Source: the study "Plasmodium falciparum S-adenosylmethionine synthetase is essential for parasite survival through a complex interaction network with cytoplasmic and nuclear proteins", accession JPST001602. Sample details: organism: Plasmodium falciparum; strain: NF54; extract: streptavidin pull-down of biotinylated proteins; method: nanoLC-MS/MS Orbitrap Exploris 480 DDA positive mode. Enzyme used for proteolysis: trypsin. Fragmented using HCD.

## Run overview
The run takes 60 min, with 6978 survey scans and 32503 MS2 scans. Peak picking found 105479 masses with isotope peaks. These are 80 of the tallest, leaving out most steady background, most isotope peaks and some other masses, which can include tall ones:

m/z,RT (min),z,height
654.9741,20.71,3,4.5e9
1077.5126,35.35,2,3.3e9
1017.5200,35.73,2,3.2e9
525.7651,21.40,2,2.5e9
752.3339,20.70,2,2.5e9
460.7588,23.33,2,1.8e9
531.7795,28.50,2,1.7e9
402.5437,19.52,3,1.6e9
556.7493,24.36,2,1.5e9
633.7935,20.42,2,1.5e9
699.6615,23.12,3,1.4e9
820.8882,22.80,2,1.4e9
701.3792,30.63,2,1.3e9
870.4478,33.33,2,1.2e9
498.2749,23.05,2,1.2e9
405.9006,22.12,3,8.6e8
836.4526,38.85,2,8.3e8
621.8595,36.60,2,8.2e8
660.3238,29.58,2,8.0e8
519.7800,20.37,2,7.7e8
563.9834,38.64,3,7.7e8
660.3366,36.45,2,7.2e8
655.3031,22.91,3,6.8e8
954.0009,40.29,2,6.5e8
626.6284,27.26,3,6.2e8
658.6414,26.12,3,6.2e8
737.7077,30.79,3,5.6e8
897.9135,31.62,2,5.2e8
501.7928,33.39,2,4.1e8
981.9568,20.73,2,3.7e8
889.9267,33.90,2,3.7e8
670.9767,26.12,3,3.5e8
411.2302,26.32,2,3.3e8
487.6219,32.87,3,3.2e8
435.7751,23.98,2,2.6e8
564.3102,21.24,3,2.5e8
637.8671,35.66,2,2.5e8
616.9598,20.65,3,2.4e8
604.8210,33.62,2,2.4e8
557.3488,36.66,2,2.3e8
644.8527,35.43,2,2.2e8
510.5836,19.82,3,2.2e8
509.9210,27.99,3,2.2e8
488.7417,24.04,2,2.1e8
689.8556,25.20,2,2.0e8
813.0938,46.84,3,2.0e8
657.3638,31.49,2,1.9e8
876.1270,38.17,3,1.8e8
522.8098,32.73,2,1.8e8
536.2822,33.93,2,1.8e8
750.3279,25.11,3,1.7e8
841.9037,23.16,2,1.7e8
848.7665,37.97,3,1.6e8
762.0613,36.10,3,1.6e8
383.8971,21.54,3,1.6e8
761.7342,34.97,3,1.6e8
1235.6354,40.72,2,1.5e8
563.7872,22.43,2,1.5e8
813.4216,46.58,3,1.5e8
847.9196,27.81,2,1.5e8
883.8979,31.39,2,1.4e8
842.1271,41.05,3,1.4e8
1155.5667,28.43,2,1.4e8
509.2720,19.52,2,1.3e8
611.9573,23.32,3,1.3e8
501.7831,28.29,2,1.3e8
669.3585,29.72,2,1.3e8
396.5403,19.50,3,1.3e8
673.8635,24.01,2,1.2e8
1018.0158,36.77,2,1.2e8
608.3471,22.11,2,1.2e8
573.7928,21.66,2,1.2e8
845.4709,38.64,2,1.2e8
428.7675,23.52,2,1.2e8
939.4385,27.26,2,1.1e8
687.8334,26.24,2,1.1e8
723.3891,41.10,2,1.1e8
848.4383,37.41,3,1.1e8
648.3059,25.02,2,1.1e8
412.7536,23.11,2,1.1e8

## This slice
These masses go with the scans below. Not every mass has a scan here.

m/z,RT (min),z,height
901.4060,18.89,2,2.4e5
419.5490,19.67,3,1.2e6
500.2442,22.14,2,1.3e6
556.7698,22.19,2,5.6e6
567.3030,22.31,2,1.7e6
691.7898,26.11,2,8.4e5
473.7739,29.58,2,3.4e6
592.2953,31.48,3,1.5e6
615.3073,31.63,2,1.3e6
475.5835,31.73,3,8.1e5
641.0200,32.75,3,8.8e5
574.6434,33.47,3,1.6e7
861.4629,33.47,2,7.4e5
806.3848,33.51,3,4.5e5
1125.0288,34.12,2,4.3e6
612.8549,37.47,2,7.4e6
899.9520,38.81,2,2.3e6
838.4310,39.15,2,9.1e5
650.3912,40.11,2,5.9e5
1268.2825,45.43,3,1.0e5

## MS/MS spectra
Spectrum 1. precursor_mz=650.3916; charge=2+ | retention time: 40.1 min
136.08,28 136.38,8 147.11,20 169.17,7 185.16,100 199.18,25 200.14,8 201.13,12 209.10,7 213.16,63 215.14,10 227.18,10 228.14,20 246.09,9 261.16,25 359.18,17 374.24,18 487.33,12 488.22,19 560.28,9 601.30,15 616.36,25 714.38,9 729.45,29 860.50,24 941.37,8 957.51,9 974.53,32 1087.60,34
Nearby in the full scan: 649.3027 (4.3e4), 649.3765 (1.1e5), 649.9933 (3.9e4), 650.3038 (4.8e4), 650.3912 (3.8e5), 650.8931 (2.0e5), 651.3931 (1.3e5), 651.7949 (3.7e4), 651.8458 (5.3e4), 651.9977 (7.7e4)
Hits:
1. VLLNMIEIINK | 99%
Explained peaks:
y1: 147.11
a2: 185.16
LL-CO internal: 199.18
LN-CO internal: 200.14
b2: 213.16
LL internal: 227.18
LN internal: 228.14
NM internal: 246.09
y2: 261.16
LNM internal: 359.18
y3: 374.24
y4: 487.33
NMIE internal: 488.22
y5: 616.36
y6: 729.45
y7: 860.50
y8-NH3: 957.51
y8: 974.53
y9: 1087.60

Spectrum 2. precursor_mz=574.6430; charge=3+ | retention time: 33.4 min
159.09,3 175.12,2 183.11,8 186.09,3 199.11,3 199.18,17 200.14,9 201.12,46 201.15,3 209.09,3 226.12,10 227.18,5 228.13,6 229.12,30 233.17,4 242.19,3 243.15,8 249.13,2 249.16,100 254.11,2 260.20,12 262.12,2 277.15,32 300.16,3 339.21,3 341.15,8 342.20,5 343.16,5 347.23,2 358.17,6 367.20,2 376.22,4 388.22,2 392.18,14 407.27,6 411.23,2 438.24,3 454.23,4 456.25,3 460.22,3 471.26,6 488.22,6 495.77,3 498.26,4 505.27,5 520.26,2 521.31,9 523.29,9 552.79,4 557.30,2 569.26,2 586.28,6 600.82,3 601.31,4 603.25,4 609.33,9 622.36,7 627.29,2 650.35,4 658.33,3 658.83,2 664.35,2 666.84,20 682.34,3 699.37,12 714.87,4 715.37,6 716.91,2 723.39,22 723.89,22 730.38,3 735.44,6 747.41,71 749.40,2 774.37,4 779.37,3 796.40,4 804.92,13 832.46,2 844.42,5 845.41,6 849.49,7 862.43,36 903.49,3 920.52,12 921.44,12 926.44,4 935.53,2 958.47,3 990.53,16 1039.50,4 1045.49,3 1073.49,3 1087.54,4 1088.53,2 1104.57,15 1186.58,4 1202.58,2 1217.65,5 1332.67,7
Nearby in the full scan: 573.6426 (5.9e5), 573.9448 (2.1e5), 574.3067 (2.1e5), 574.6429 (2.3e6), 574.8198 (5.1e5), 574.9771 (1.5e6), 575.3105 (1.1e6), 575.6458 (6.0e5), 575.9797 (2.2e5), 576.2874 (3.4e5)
Hits:
1. IYIDLNKDPENFLK | 99%
Explained peaks:
LN-CO internal: 200.14
ID-CO internal: 201.12
LN-CO internal+i: 201.15
LN internal: 228.13
ID internal: 229.12
y2-H2O: 242.19
NK internal: 243.15
a2: 249.16
y2: 260.20
NF internal: 262.12
b2: 277.15
PEN internal: 341.15
IDL internal: 342.20
DLN internal: 343.16
NKD internal: 358.17
YID internal: 392.18
y3: 407.27
IDLN internal: 456.25
DLNK internal: 471.26
PENF internal: 488.22
y8²⁺: 495.77
b4: 505.27
y4: 521.31
y9²⁺: 552.79
y10-NH3²⁺: 600.82
b10²⁺: 601.31
y10²⁺: 609.33
y5: 650.35
b11²⁺: 658.33
y11²⁺: 666.84
y12-NH3²⁺: 714.87
b6-NH3: 715.37
y12²⁺: 723.39
y12²⁺+i: 723.89
y6-NH3: 730.38
y6: 747.41
y13-NH3²⁺: 796.40
y13²⁺: 804.92
y7-H2O: 844.42
y7-NH3: 845.41
y7: 862.43
y8: 990.53
y9-NH3: 1087.54
y9: 1104.57
y10: 1217.65
y11: 1332.67

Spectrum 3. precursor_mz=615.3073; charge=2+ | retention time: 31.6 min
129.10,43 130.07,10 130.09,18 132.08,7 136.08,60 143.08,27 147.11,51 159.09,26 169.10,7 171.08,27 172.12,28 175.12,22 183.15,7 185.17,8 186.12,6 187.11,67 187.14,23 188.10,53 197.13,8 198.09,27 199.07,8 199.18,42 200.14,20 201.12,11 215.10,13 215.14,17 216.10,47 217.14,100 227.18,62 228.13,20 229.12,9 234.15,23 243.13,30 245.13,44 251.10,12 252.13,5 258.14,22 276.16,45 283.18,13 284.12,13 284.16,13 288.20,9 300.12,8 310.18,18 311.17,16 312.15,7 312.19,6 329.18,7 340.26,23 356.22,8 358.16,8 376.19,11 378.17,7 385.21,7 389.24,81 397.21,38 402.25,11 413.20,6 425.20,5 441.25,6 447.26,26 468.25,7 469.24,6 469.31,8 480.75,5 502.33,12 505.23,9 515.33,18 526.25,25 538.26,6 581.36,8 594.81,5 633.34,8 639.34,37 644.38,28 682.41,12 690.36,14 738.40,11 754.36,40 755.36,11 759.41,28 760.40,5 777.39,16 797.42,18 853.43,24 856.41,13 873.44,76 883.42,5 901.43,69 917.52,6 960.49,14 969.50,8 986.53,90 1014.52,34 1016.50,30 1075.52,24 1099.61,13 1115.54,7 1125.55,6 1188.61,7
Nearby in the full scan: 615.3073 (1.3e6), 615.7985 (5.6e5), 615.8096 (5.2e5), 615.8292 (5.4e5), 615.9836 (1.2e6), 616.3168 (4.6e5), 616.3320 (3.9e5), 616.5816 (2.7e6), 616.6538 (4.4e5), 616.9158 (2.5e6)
Hits:
1. NTLFDLEYSK | 99%
Explained peaks:
y1-H2O: 129.10
y1-NH3: 130.09
immonium Y: 136.08
y1: 147.11
a2: 188.10
b2-H2O: 198.09
b2-NH3: 199.07
b2: 216.10
y2: 234.15
b3-H2O: 311.17
b3-NH3: 312.15
b3: 329.18
DLE internal: 358.16
LFD internal: 376.19
y3: 397.21
FDLE internal: 505.23
y4: 526.25
y5: 639.34
y6: 754.36
y7-H2O: 883.42
y7: 901.43
y8: 1014.52
Likely co-fragmented peptide: MLLNDEINLR (2+), giving y1 175.12, b2 245.13, y2 288.20, y3 402.25, y4 515.33, y5 644.38, y6 759.41, y7 873.44, y8 986.53, y9 1099.61

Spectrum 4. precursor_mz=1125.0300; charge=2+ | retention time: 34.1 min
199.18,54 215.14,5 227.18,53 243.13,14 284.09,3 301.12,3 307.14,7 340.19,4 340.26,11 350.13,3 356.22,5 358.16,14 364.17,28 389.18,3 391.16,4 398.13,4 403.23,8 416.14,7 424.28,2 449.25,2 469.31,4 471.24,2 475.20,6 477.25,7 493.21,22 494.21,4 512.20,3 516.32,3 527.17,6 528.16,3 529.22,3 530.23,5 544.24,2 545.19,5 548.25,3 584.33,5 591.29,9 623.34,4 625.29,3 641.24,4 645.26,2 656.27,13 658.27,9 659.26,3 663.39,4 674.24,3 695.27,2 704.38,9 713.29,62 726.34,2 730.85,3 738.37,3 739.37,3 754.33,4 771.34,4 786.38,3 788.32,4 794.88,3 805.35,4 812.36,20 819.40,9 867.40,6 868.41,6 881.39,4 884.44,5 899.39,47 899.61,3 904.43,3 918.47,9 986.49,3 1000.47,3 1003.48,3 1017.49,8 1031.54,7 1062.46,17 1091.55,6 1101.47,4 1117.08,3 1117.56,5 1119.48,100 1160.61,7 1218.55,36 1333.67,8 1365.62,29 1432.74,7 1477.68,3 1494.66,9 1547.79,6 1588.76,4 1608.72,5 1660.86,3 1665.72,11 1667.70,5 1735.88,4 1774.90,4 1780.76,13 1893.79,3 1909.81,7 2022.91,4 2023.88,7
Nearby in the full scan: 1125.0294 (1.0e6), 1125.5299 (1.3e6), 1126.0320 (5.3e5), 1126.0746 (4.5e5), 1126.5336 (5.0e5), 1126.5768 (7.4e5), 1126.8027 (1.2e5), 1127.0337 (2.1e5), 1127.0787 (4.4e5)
Hits:
1. LILEDGNEFVGYSVGYEGC[Carbamidomethyl]K | 99%
Explained peaks:
a2: 199.18
LE-CO internal: 215.14
b2: 227.18
LE internal: 243.13
GNE internal: 301.12
y2: 307.14
b3: 340.26
GYE internal: 350.13
ILE internal: 356.22
LED internal: 358.16
y3: 364.17
NEF internal: 391.16
EDGN internal: 416.14
b4: 469.31
ILED internal: 471.24
y4-H2O: 475.20
y4: 493.21
b5: 584.33
b6-H2O: 623.34
y5: 656.27
y6-H2O: 695.27
y6: 713.29
b7-NH3: 738.37
y7: 812.36
b8-NH3: 867.40
y8-H2O: 881.39
b8: 884.44
y8: 899.39
y9: 1062.46
y10-H2O: 1101.47
y10: 1119.48
y11: 1218.55
y12: 1365.62
y13: 1494.66
y14: 1608.72
y15: 1665.72
y16: 1780.76
y17: 1909.81
y18: 2022.91

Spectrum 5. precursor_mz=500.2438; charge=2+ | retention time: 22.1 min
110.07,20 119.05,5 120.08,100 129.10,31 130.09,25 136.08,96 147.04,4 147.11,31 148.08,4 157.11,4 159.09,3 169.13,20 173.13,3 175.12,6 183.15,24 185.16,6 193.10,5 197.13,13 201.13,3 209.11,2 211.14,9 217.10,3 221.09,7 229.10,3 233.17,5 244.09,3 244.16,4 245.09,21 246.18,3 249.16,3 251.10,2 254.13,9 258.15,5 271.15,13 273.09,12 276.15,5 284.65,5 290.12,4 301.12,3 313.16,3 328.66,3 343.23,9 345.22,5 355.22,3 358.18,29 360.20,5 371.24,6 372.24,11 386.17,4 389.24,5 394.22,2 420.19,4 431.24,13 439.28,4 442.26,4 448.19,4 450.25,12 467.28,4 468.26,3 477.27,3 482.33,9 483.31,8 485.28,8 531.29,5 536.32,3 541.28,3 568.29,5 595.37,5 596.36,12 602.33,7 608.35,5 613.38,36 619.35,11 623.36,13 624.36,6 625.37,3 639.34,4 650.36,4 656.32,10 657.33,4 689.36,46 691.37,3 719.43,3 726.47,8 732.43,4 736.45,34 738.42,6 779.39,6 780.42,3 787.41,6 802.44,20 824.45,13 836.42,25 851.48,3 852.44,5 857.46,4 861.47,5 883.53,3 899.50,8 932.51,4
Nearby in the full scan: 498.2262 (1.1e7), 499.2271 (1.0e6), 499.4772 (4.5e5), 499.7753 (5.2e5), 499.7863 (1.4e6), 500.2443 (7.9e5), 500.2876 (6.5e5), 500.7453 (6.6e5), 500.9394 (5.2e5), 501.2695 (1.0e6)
Hits:
1. YGENFIEK | 99%
Explained peaks:
immonium F: 120.08
y1-H2O: 129.10
y1-NH3: 130.09
immonium Y: 136.08
y1: 147.11
a2: 193.10
b2: 221.09
y2-H2O: 258.15
y2: 276.15
GEN internal: 301.12
y3: 389.24
GENF internal: 448.19
y5: 650.36
y6: 779.39
y7: 836.42
Likely co-fragmented peptide: VPISAADVAR (2+), giving y1 175.12, b2 197.13, y3 345.22, y6 602.33, y7 689.36, y8 802.44, b9 824.45, y9 899.50

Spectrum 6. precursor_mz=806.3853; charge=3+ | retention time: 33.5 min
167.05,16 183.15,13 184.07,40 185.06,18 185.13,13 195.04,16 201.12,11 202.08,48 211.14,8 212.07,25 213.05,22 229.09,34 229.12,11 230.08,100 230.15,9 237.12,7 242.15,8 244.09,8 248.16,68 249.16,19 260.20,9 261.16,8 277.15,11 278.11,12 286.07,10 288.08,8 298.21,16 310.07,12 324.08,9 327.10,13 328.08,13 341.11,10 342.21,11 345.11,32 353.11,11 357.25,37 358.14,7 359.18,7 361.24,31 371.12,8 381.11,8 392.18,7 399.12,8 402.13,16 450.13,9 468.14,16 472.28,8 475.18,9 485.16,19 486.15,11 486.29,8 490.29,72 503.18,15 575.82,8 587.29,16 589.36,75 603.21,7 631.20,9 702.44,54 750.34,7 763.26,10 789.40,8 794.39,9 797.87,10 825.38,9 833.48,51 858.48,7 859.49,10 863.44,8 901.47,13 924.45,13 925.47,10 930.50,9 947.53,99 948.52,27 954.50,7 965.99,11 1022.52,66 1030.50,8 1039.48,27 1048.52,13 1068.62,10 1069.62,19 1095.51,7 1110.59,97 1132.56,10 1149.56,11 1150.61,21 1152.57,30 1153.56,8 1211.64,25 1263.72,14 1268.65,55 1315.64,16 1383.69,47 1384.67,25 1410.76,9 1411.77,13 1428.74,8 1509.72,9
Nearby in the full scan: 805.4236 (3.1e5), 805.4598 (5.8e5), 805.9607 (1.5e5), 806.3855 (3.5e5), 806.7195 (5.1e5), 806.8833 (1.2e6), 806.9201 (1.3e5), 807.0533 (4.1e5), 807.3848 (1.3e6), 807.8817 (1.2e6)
Hits:
1. NNEEENNYFIKPYFEEPLK | 90%
Explained peaks:
b2-NH3: 212.07
b2: 229.09
y2: 260.20
b3-NH3: 341.11
y3: 357.25
b3: 358.14
y4: 486.29
y9²⁺: 575.82
y14²⁺: 901.47
y7: 925.47
y15²⁺: 965.99
y8: 1022.52
y16²⁺: 1030.50
y9: 1150.61
y10: 1263.72
y11: 1410.76

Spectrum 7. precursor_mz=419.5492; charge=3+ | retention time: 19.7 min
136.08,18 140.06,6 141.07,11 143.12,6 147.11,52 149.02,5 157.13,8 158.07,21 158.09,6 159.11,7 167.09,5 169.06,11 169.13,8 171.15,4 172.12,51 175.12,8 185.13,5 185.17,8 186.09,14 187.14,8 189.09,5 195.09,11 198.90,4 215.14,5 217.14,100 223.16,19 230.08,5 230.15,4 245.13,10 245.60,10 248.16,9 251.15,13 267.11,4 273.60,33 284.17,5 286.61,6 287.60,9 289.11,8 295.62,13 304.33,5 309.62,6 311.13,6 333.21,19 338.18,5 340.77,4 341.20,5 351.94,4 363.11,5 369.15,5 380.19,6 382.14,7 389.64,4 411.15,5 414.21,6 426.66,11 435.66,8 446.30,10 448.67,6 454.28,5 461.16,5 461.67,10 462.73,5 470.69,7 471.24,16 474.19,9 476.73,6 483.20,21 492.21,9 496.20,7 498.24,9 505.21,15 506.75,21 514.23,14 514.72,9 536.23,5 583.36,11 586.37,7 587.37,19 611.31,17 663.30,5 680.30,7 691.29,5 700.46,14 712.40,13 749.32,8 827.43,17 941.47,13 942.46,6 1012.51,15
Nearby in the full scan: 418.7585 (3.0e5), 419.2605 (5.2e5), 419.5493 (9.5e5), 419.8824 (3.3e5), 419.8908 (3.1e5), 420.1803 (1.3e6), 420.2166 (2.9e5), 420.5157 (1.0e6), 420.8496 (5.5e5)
Hits:
1. MIANDEHISVK | 99%
Explained peaks:
y1: 147.11
y4-NH3²⁺: 215.14
a2: 217.14
b2: 245.13
y3: 333.21
HIS internal: 338.18
EHI internal: 380.19
DEH internal: 382.14
y7²⁺: 414.21
y4: 446.30
y8-NH3²⁺: 462.73
y8²⁺: 471.24
y9-NH3²⁺: 498.24
y9²⁺: 506.75
y5: 583.36
y6: 712.40
y7: 827.43
y8: 941.47
y9: 1012.51

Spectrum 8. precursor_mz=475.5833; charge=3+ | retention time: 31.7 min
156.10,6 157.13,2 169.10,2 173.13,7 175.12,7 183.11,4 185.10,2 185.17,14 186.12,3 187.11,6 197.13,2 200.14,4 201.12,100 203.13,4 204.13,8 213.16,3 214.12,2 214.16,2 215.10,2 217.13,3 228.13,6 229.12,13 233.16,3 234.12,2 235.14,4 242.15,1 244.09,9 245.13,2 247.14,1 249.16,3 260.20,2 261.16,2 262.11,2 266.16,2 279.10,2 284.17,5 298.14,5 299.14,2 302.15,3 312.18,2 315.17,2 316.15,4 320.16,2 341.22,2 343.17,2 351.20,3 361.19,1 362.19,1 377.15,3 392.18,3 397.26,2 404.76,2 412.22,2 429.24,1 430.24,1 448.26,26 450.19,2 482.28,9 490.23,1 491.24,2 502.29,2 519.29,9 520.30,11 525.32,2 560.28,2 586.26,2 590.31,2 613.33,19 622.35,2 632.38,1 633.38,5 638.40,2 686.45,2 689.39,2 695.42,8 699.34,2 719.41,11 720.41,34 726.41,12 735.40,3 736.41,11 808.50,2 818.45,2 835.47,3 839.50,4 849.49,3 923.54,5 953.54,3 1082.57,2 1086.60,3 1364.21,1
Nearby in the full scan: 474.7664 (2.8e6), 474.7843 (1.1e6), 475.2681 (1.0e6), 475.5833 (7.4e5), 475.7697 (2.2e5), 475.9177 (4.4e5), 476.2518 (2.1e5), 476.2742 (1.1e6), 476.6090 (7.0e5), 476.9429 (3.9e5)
Hits:
1. AGDVENIIMGLHR | 90%
Explained peaks:
y1: 175.12
b3: 244.09
y2: 312.18
a4: 315.17
b4: 343.17
y4: 482.28
y5: 613.33
b7: 699.34
y6: 726.41
y7: 839.50
y8: 953.54
y9: 1082.57
Likely co-fragmented peptide: DISLAPFGK (2+), giving y2 204.13, b2 229.12, b3 316.15, y3 351.20, b4 429.24, y4 448.26, y5 519.29, y6 632.38, y7 719.41

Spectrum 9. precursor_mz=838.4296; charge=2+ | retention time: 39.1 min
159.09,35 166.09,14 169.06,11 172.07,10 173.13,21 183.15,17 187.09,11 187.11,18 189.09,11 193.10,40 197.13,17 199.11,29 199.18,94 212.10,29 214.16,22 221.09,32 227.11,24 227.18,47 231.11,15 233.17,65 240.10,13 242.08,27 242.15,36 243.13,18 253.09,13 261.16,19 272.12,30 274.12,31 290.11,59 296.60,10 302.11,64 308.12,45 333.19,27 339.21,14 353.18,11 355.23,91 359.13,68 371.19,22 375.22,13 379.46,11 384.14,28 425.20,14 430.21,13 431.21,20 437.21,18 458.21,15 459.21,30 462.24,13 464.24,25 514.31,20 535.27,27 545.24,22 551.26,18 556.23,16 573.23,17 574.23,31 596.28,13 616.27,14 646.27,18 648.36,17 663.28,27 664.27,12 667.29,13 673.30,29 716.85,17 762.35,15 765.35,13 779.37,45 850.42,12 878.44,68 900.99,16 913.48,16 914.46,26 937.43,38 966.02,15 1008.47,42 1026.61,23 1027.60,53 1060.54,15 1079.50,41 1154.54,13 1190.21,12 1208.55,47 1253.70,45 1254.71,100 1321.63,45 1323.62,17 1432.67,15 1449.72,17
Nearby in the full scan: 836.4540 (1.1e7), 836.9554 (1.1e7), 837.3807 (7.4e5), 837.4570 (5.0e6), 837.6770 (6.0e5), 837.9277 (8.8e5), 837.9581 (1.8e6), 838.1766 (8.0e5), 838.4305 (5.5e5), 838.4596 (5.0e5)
Hits:
1. IIQLEAAC[Carbamidomethyl]ELAMWK | 99%
Explained peaks:
immonium W: 159.09
a2: 199.18
b2: 227.18
EAA internal: 272.12
y2: 333.19
QLE-H2O internal: 353.18
b3: 355.23
QLE internal: 371.19
y3: 464.24
y4: 535.27
y5: 648.36
y7: 937.43
y8: 1008.47
y9: 1079.50
y10: 1208.55
y11: 1321.63
y12-NH3: 1432.67

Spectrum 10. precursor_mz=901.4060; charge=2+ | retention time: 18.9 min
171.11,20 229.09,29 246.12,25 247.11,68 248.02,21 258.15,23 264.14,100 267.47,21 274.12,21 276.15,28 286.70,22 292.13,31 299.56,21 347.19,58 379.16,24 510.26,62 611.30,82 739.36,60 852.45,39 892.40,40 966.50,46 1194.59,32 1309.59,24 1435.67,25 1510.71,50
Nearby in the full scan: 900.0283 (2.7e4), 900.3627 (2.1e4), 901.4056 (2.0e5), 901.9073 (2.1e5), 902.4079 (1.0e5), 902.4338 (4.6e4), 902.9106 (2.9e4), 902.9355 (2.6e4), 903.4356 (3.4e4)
Hits:
1. QYSNDNNNIQTYAEK | 99%
Explained peaks:
NN internal: 229.09
y2-H2O: 258.15
a2: 264.14
b2-H2O: 274.12
y2: 276.15
b2: 292.13
y3: 347.19
b3: 379.16
y4: 510.26
y5: 611.30
y6: 739.36
y7: 852.45
prec-H2O²⁺: 892.40
y8: 966.50
y10: 1194.59
y11: 1309.59
y13: 1510.71

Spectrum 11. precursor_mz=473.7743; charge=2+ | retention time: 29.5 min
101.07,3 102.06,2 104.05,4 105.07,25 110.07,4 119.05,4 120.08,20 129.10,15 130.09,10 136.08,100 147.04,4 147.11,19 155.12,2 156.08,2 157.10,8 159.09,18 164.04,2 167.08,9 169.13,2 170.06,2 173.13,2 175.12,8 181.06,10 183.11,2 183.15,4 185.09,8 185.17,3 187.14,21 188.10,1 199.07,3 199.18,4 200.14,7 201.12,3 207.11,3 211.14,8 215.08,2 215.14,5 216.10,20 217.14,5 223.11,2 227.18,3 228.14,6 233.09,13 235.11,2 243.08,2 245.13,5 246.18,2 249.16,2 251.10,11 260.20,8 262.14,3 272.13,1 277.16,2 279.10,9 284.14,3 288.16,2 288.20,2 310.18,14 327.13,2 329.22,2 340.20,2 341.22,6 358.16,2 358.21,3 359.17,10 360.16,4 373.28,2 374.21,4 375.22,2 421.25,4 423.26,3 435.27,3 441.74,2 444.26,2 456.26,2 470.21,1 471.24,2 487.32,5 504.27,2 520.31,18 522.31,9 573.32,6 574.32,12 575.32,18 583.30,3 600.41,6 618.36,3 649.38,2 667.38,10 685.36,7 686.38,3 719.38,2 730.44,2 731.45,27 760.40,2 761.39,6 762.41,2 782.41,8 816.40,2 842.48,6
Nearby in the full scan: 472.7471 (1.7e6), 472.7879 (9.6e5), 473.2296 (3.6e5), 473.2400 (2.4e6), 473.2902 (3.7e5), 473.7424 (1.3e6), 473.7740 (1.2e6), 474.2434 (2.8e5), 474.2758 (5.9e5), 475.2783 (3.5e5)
Hits:
1. SQMINLLK | 99%
Explained peaks:
immonium Q: 101.07
immonium M: 104.05
y1-H2O: 129.10
y1-NH3: 130.09
y1: 147.11
a2: 188.10
b2-NH3: 199.07
b2: 216.10
y2: 260.20
y3: 373.28
y4: 487.32
y5: 600.41
y6: 731.45
y7-NH3: 842.48
Likely co-fragmented peptide: YDFPLYK (2+), giving b2 279.10, y2 310.18, y3 423.26, y4 520.31, y5 667.38, y6 782.41

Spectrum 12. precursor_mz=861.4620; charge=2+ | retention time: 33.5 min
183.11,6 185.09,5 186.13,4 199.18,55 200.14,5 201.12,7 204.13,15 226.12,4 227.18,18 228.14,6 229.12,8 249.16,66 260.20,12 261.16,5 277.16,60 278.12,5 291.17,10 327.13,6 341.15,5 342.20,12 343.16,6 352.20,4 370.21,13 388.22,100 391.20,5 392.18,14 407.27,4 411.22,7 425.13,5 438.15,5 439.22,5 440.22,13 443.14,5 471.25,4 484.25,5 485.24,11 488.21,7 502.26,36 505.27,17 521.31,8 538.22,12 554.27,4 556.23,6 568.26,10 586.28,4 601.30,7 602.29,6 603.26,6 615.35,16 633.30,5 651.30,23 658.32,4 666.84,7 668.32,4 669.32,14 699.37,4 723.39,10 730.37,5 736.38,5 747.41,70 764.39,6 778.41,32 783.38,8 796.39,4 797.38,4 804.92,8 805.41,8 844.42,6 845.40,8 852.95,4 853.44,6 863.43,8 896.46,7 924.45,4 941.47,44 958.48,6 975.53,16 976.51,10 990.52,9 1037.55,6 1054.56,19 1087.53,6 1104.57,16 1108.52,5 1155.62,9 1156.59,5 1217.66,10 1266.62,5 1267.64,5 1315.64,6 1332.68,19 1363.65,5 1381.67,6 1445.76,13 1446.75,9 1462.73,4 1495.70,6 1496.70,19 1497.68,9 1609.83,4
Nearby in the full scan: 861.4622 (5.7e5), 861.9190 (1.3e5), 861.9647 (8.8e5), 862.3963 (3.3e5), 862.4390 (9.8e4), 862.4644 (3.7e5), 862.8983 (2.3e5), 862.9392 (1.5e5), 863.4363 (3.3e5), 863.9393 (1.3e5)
The same neutral mass as scan 2, in a different charge state and at about the same time. Recurring here: that scan's y6, y8, y9, y10, y11, y11²⁺, y12²⁺ and y13²⁺.
Hits:
1. IYIDLNKDPENFLK | 99%
Explained peaks:
a2: 249.16
y2: 260.20
b2: 277.16
PEN internal: 341.15
IDL internal: 342.20
DLN internal: 343.16
YID internal: 392.18
y3: 407.27
DLNK internal: 471.25
PENF internal: 488.21
b4: 505.27
y4: 521.31
b10²⁺: 601.30
b11²⁺: 658.32
y11²⁺: 666.84
y12²⁺: 723.39
y6: 747.41
y13²⁺: 804.92
y7-H2O: 844.42
y7-NH3: 845.40
prec-NH3²⁺: 852.95
y8: 990.52
b9-H2O: 1054.56
y9-NH3: 1087.53
y9: 1104.57
y10: 1217.66
b11: 1315.64
y11: 1332.68
y12: 1445.76
b12: 1462.73

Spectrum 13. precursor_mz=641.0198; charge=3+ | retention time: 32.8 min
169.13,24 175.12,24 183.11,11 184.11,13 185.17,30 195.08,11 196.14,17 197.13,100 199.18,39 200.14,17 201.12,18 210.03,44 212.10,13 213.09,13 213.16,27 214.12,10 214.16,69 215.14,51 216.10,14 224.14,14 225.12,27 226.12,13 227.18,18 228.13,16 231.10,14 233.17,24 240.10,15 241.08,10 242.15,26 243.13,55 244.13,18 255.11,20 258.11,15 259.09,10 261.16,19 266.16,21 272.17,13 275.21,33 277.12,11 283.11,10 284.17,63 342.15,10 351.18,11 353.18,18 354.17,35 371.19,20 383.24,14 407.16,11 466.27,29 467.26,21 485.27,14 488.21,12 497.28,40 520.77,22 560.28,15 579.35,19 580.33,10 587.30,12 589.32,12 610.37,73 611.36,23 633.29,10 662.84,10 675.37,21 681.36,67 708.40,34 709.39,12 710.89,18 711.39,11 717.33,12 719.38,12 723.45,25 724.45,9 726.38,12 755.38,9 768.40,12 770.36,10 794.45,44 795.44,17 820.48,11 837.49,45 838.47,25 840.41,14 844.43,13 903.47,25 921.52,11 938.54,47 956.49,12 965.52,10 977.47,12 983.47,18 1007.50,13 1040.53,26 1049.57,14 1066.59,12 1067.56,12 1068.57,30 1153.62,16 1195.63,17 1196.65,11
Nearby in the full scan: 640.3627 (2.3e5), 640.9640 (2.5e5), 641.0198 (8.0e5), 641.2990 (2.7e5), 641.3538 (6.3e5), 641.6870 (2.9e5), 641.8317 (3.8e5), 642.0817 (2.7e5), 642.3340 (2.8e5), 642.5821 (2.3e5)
Hits:
1. QIEILEEQTNILNVHK | 99%
Explained peaks:
a2: 214.16
b2-H2O: 224.14
b2-NH3: 225.12
b2: 242.15
y2-H2O: 266.16
y2: 284.17
NVH internal: 351.18
b3-H2O: 353.18
b3-NH3: 354.17
b3: 371.19
y3: 383.24
b4-H2O: 466.27
b4-NH3: 467.26
y4: 497.28
b5-H2O: 579.35
b5-NH3: 580.33
y10-H2O²⁺: 589.32
y5: 610.37
y11²⁺: 662.84
b6-H2O: 708.40
b6-NH3: 709.39
y12²⁺: 719.38
y6: 723.45
y7-NH3: 820.48
y7: 837.49
y8-NH3: 921.52
y8: 938.54
y9-NH3: 1049.57
y9: 1066.59
y10: 1195.63

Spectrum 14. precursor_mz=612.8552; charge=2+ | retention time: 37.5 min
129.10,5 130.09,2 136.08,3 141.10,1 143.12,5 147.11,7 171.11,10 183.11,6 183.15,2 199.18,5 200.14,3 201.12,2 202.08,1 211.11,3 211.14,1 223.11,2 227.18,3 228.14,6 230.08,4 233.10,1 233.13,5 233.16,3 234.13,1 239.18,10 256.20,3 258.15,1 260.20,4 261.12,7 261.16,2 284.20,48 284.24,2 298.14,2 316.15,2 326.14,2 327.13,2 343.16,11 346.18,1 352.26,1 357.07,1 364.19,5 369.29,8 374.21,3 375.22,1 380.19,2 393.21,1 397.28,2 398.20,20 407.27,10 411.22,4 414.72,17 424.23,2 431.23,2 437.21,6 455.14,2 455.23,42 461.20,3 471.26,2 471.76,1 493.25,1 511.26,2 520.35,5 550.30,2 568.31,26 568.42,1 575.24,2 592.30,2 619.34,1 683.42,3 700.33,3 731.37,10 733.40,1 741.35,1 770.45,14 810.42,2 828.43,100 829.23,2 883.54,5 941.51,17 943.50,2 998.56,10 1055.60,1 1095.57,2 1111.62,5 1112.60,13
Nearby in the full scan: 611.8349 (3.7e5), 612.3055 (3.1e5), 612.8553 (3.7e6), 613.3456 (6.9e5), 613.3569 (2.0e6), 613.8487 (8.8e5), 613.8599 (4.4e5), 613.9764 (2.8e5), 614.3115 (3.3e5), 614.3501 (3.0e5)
Hits:
1. LGILPYLGPD[Dehydrated]GK | 85%
Explained peaks:
y1-H2O: 129.10
y1-NH3: 130.09
immonium Y: 136.08
a2: 143.12
y1: 147.11
b2: 171.11
LP-CO internal: 183.15
IL-CO internal: 199.18
LP internal: 211.14
IL internal: 227.18
PY-CO internal: 233.13
a3: 256.20
PY internal: 261.12
b3: 284.20
a4: 369.29
LPY internal: 374.21
y4-H2O: 380.19
b4: 397.28
y4: 398.20
y8²⁺: 414.72
PYLG internal: 431.23
y5-H2O: 437.21
y5: 455.23
y9²⁺: 471.26
y6-H2O: 550.30
y6: 568.31
y7: 731.37
y8-H2O: 810.42
y8: 828.43
y9: 941.51
y11: 1111.62

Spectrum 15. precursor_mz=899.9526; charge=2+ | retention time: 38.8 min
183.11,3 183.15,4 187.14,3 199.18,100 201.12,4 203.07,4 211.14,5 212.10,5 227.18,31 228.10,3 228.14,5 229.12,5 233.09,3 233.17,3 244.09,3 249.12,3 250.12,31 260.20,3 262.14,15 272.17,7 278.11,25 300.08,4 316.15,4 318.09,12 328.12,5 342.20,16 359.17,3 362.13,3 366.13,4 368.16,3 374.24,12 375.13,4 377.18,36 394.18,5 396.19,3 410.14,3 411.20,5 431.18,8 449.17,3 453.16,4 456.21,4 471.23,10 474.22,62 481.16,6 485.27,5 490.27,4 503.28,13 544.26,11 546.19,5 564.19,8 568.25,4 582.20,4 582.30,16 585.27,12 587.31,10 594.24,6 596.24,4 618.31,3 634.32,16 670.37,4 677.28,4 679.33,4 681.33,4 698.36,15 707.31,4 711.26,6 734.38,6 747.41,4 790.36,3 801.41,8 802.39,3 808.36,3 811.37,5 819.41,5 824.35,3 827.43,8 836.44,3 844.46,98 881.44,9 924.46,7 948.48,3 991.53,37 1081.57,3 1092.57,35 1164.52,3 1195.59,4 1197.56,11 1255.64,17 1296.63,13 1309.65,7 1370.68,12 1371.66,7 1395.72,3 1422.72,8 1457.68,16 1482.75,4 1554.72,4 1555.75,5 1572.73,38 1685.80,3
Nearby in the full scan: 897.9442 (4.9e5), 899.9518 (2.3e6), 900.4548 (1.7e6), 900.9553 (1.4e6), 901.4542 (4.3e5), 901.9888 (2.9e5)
Hits:
1. NYVINNSIFFIPDDK | 99%
Explained peaks:
a2: 250.12
y2: 262.14
b2: 278.11
PDD internal: 328.12
b3-H2O: 359.17
b3: 377.18
y4-H2O: 456.21
y4: 474.22
b4: 490.27
y5: 587.31
y6: 734.38
y7: 881.44
y9: 1081.57
y10: 1195.59
y11: 1309.65

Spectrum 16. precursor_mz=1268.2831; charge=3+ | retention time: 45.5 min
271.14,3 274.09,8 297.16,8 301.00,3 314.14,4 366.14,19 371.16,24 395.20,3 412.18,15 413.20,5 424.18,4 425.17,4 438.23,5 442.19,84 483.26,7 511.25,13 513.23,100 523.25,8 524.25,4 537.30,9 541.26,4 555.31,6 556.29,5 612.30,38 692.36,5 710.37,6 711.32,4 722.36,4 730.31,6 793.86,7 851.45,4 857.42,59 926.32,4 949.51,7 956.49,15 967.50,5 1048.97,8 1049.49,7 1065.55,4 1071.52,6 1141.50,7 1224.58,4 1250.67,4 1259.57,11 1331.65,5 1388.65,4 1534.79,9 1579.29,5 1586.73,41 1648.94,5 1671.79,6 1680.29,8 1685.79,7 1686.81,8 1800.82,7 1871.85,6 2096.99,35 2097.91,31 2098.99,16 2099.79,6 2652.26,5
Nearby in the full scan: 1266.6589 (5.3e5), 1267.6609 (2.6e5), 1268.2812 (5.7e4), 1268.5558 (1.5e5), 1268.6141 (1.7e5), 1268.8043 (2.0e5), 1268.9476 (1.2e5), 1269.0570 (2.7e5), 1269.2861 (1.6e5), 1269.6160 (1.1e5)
Hits:
1. [Acetyl]-AEQAAVQPESVPTVGTVPQADVPTEGMDVPFGFFDK | 90%
Explained peaks:
QAA internal: 271.14
PQA internal: 297.16
PES internal: 314.14
b3: 371.16
PQAD internal: 412.18
b4-H2O: 424.18
b4-NH3: 425.17
b4: 442.19
PQADV internal: 511.25
b5: 513.23
b6: 612.30
b7-H2O: 722.36
y14²⁺: 793.86
y7: 857.42
y8: 956.49
y19²⁺: 1048.97
y9: 1071.52
y11: 1259.57
y14: 1586.73
y15: 1685.79
y16: 1800.82
y17: 1871.85
y19: 2096.99

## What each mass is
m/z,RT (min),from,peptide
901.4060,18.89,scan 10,QYSNDNNNIQTYAEK
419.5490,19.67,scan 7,MIANDEHISVK
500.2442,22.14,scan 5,YGENFIEK
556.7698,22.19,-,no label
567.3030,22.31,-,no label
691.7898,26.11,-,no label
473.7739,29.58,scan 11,SQMINLLK
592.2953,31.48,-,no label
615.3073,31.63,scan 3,NTLFDLEYSK
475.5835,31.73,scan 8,AGDVENIIMGLHR
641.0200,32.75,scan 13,QIEILEEQTNILNVHK
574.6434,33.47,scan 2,IYIDLNKDPENFLK
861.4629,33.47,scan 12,IYIDLNKDPENFLK
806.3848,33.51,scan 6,NNEEENNYFIKPYFEEPLK
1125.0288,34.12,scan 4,LILEDGNEFVGYSVGYEGC[Carbamidomethyl]K
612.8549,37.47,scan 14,LGILPYLGPD[Dehydrated]GK
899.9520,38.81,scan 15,NYVINNSIFFIPDDK
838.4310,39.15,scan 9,IIQLEAAC[Carbamidomethyl]ELAMWK
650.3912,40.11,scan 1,VLLNMIEIINK
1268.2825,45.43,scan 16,[Acetyl]-AEQAAVQPESVPTVGTVPQADVPTEGMDVPFGFFDK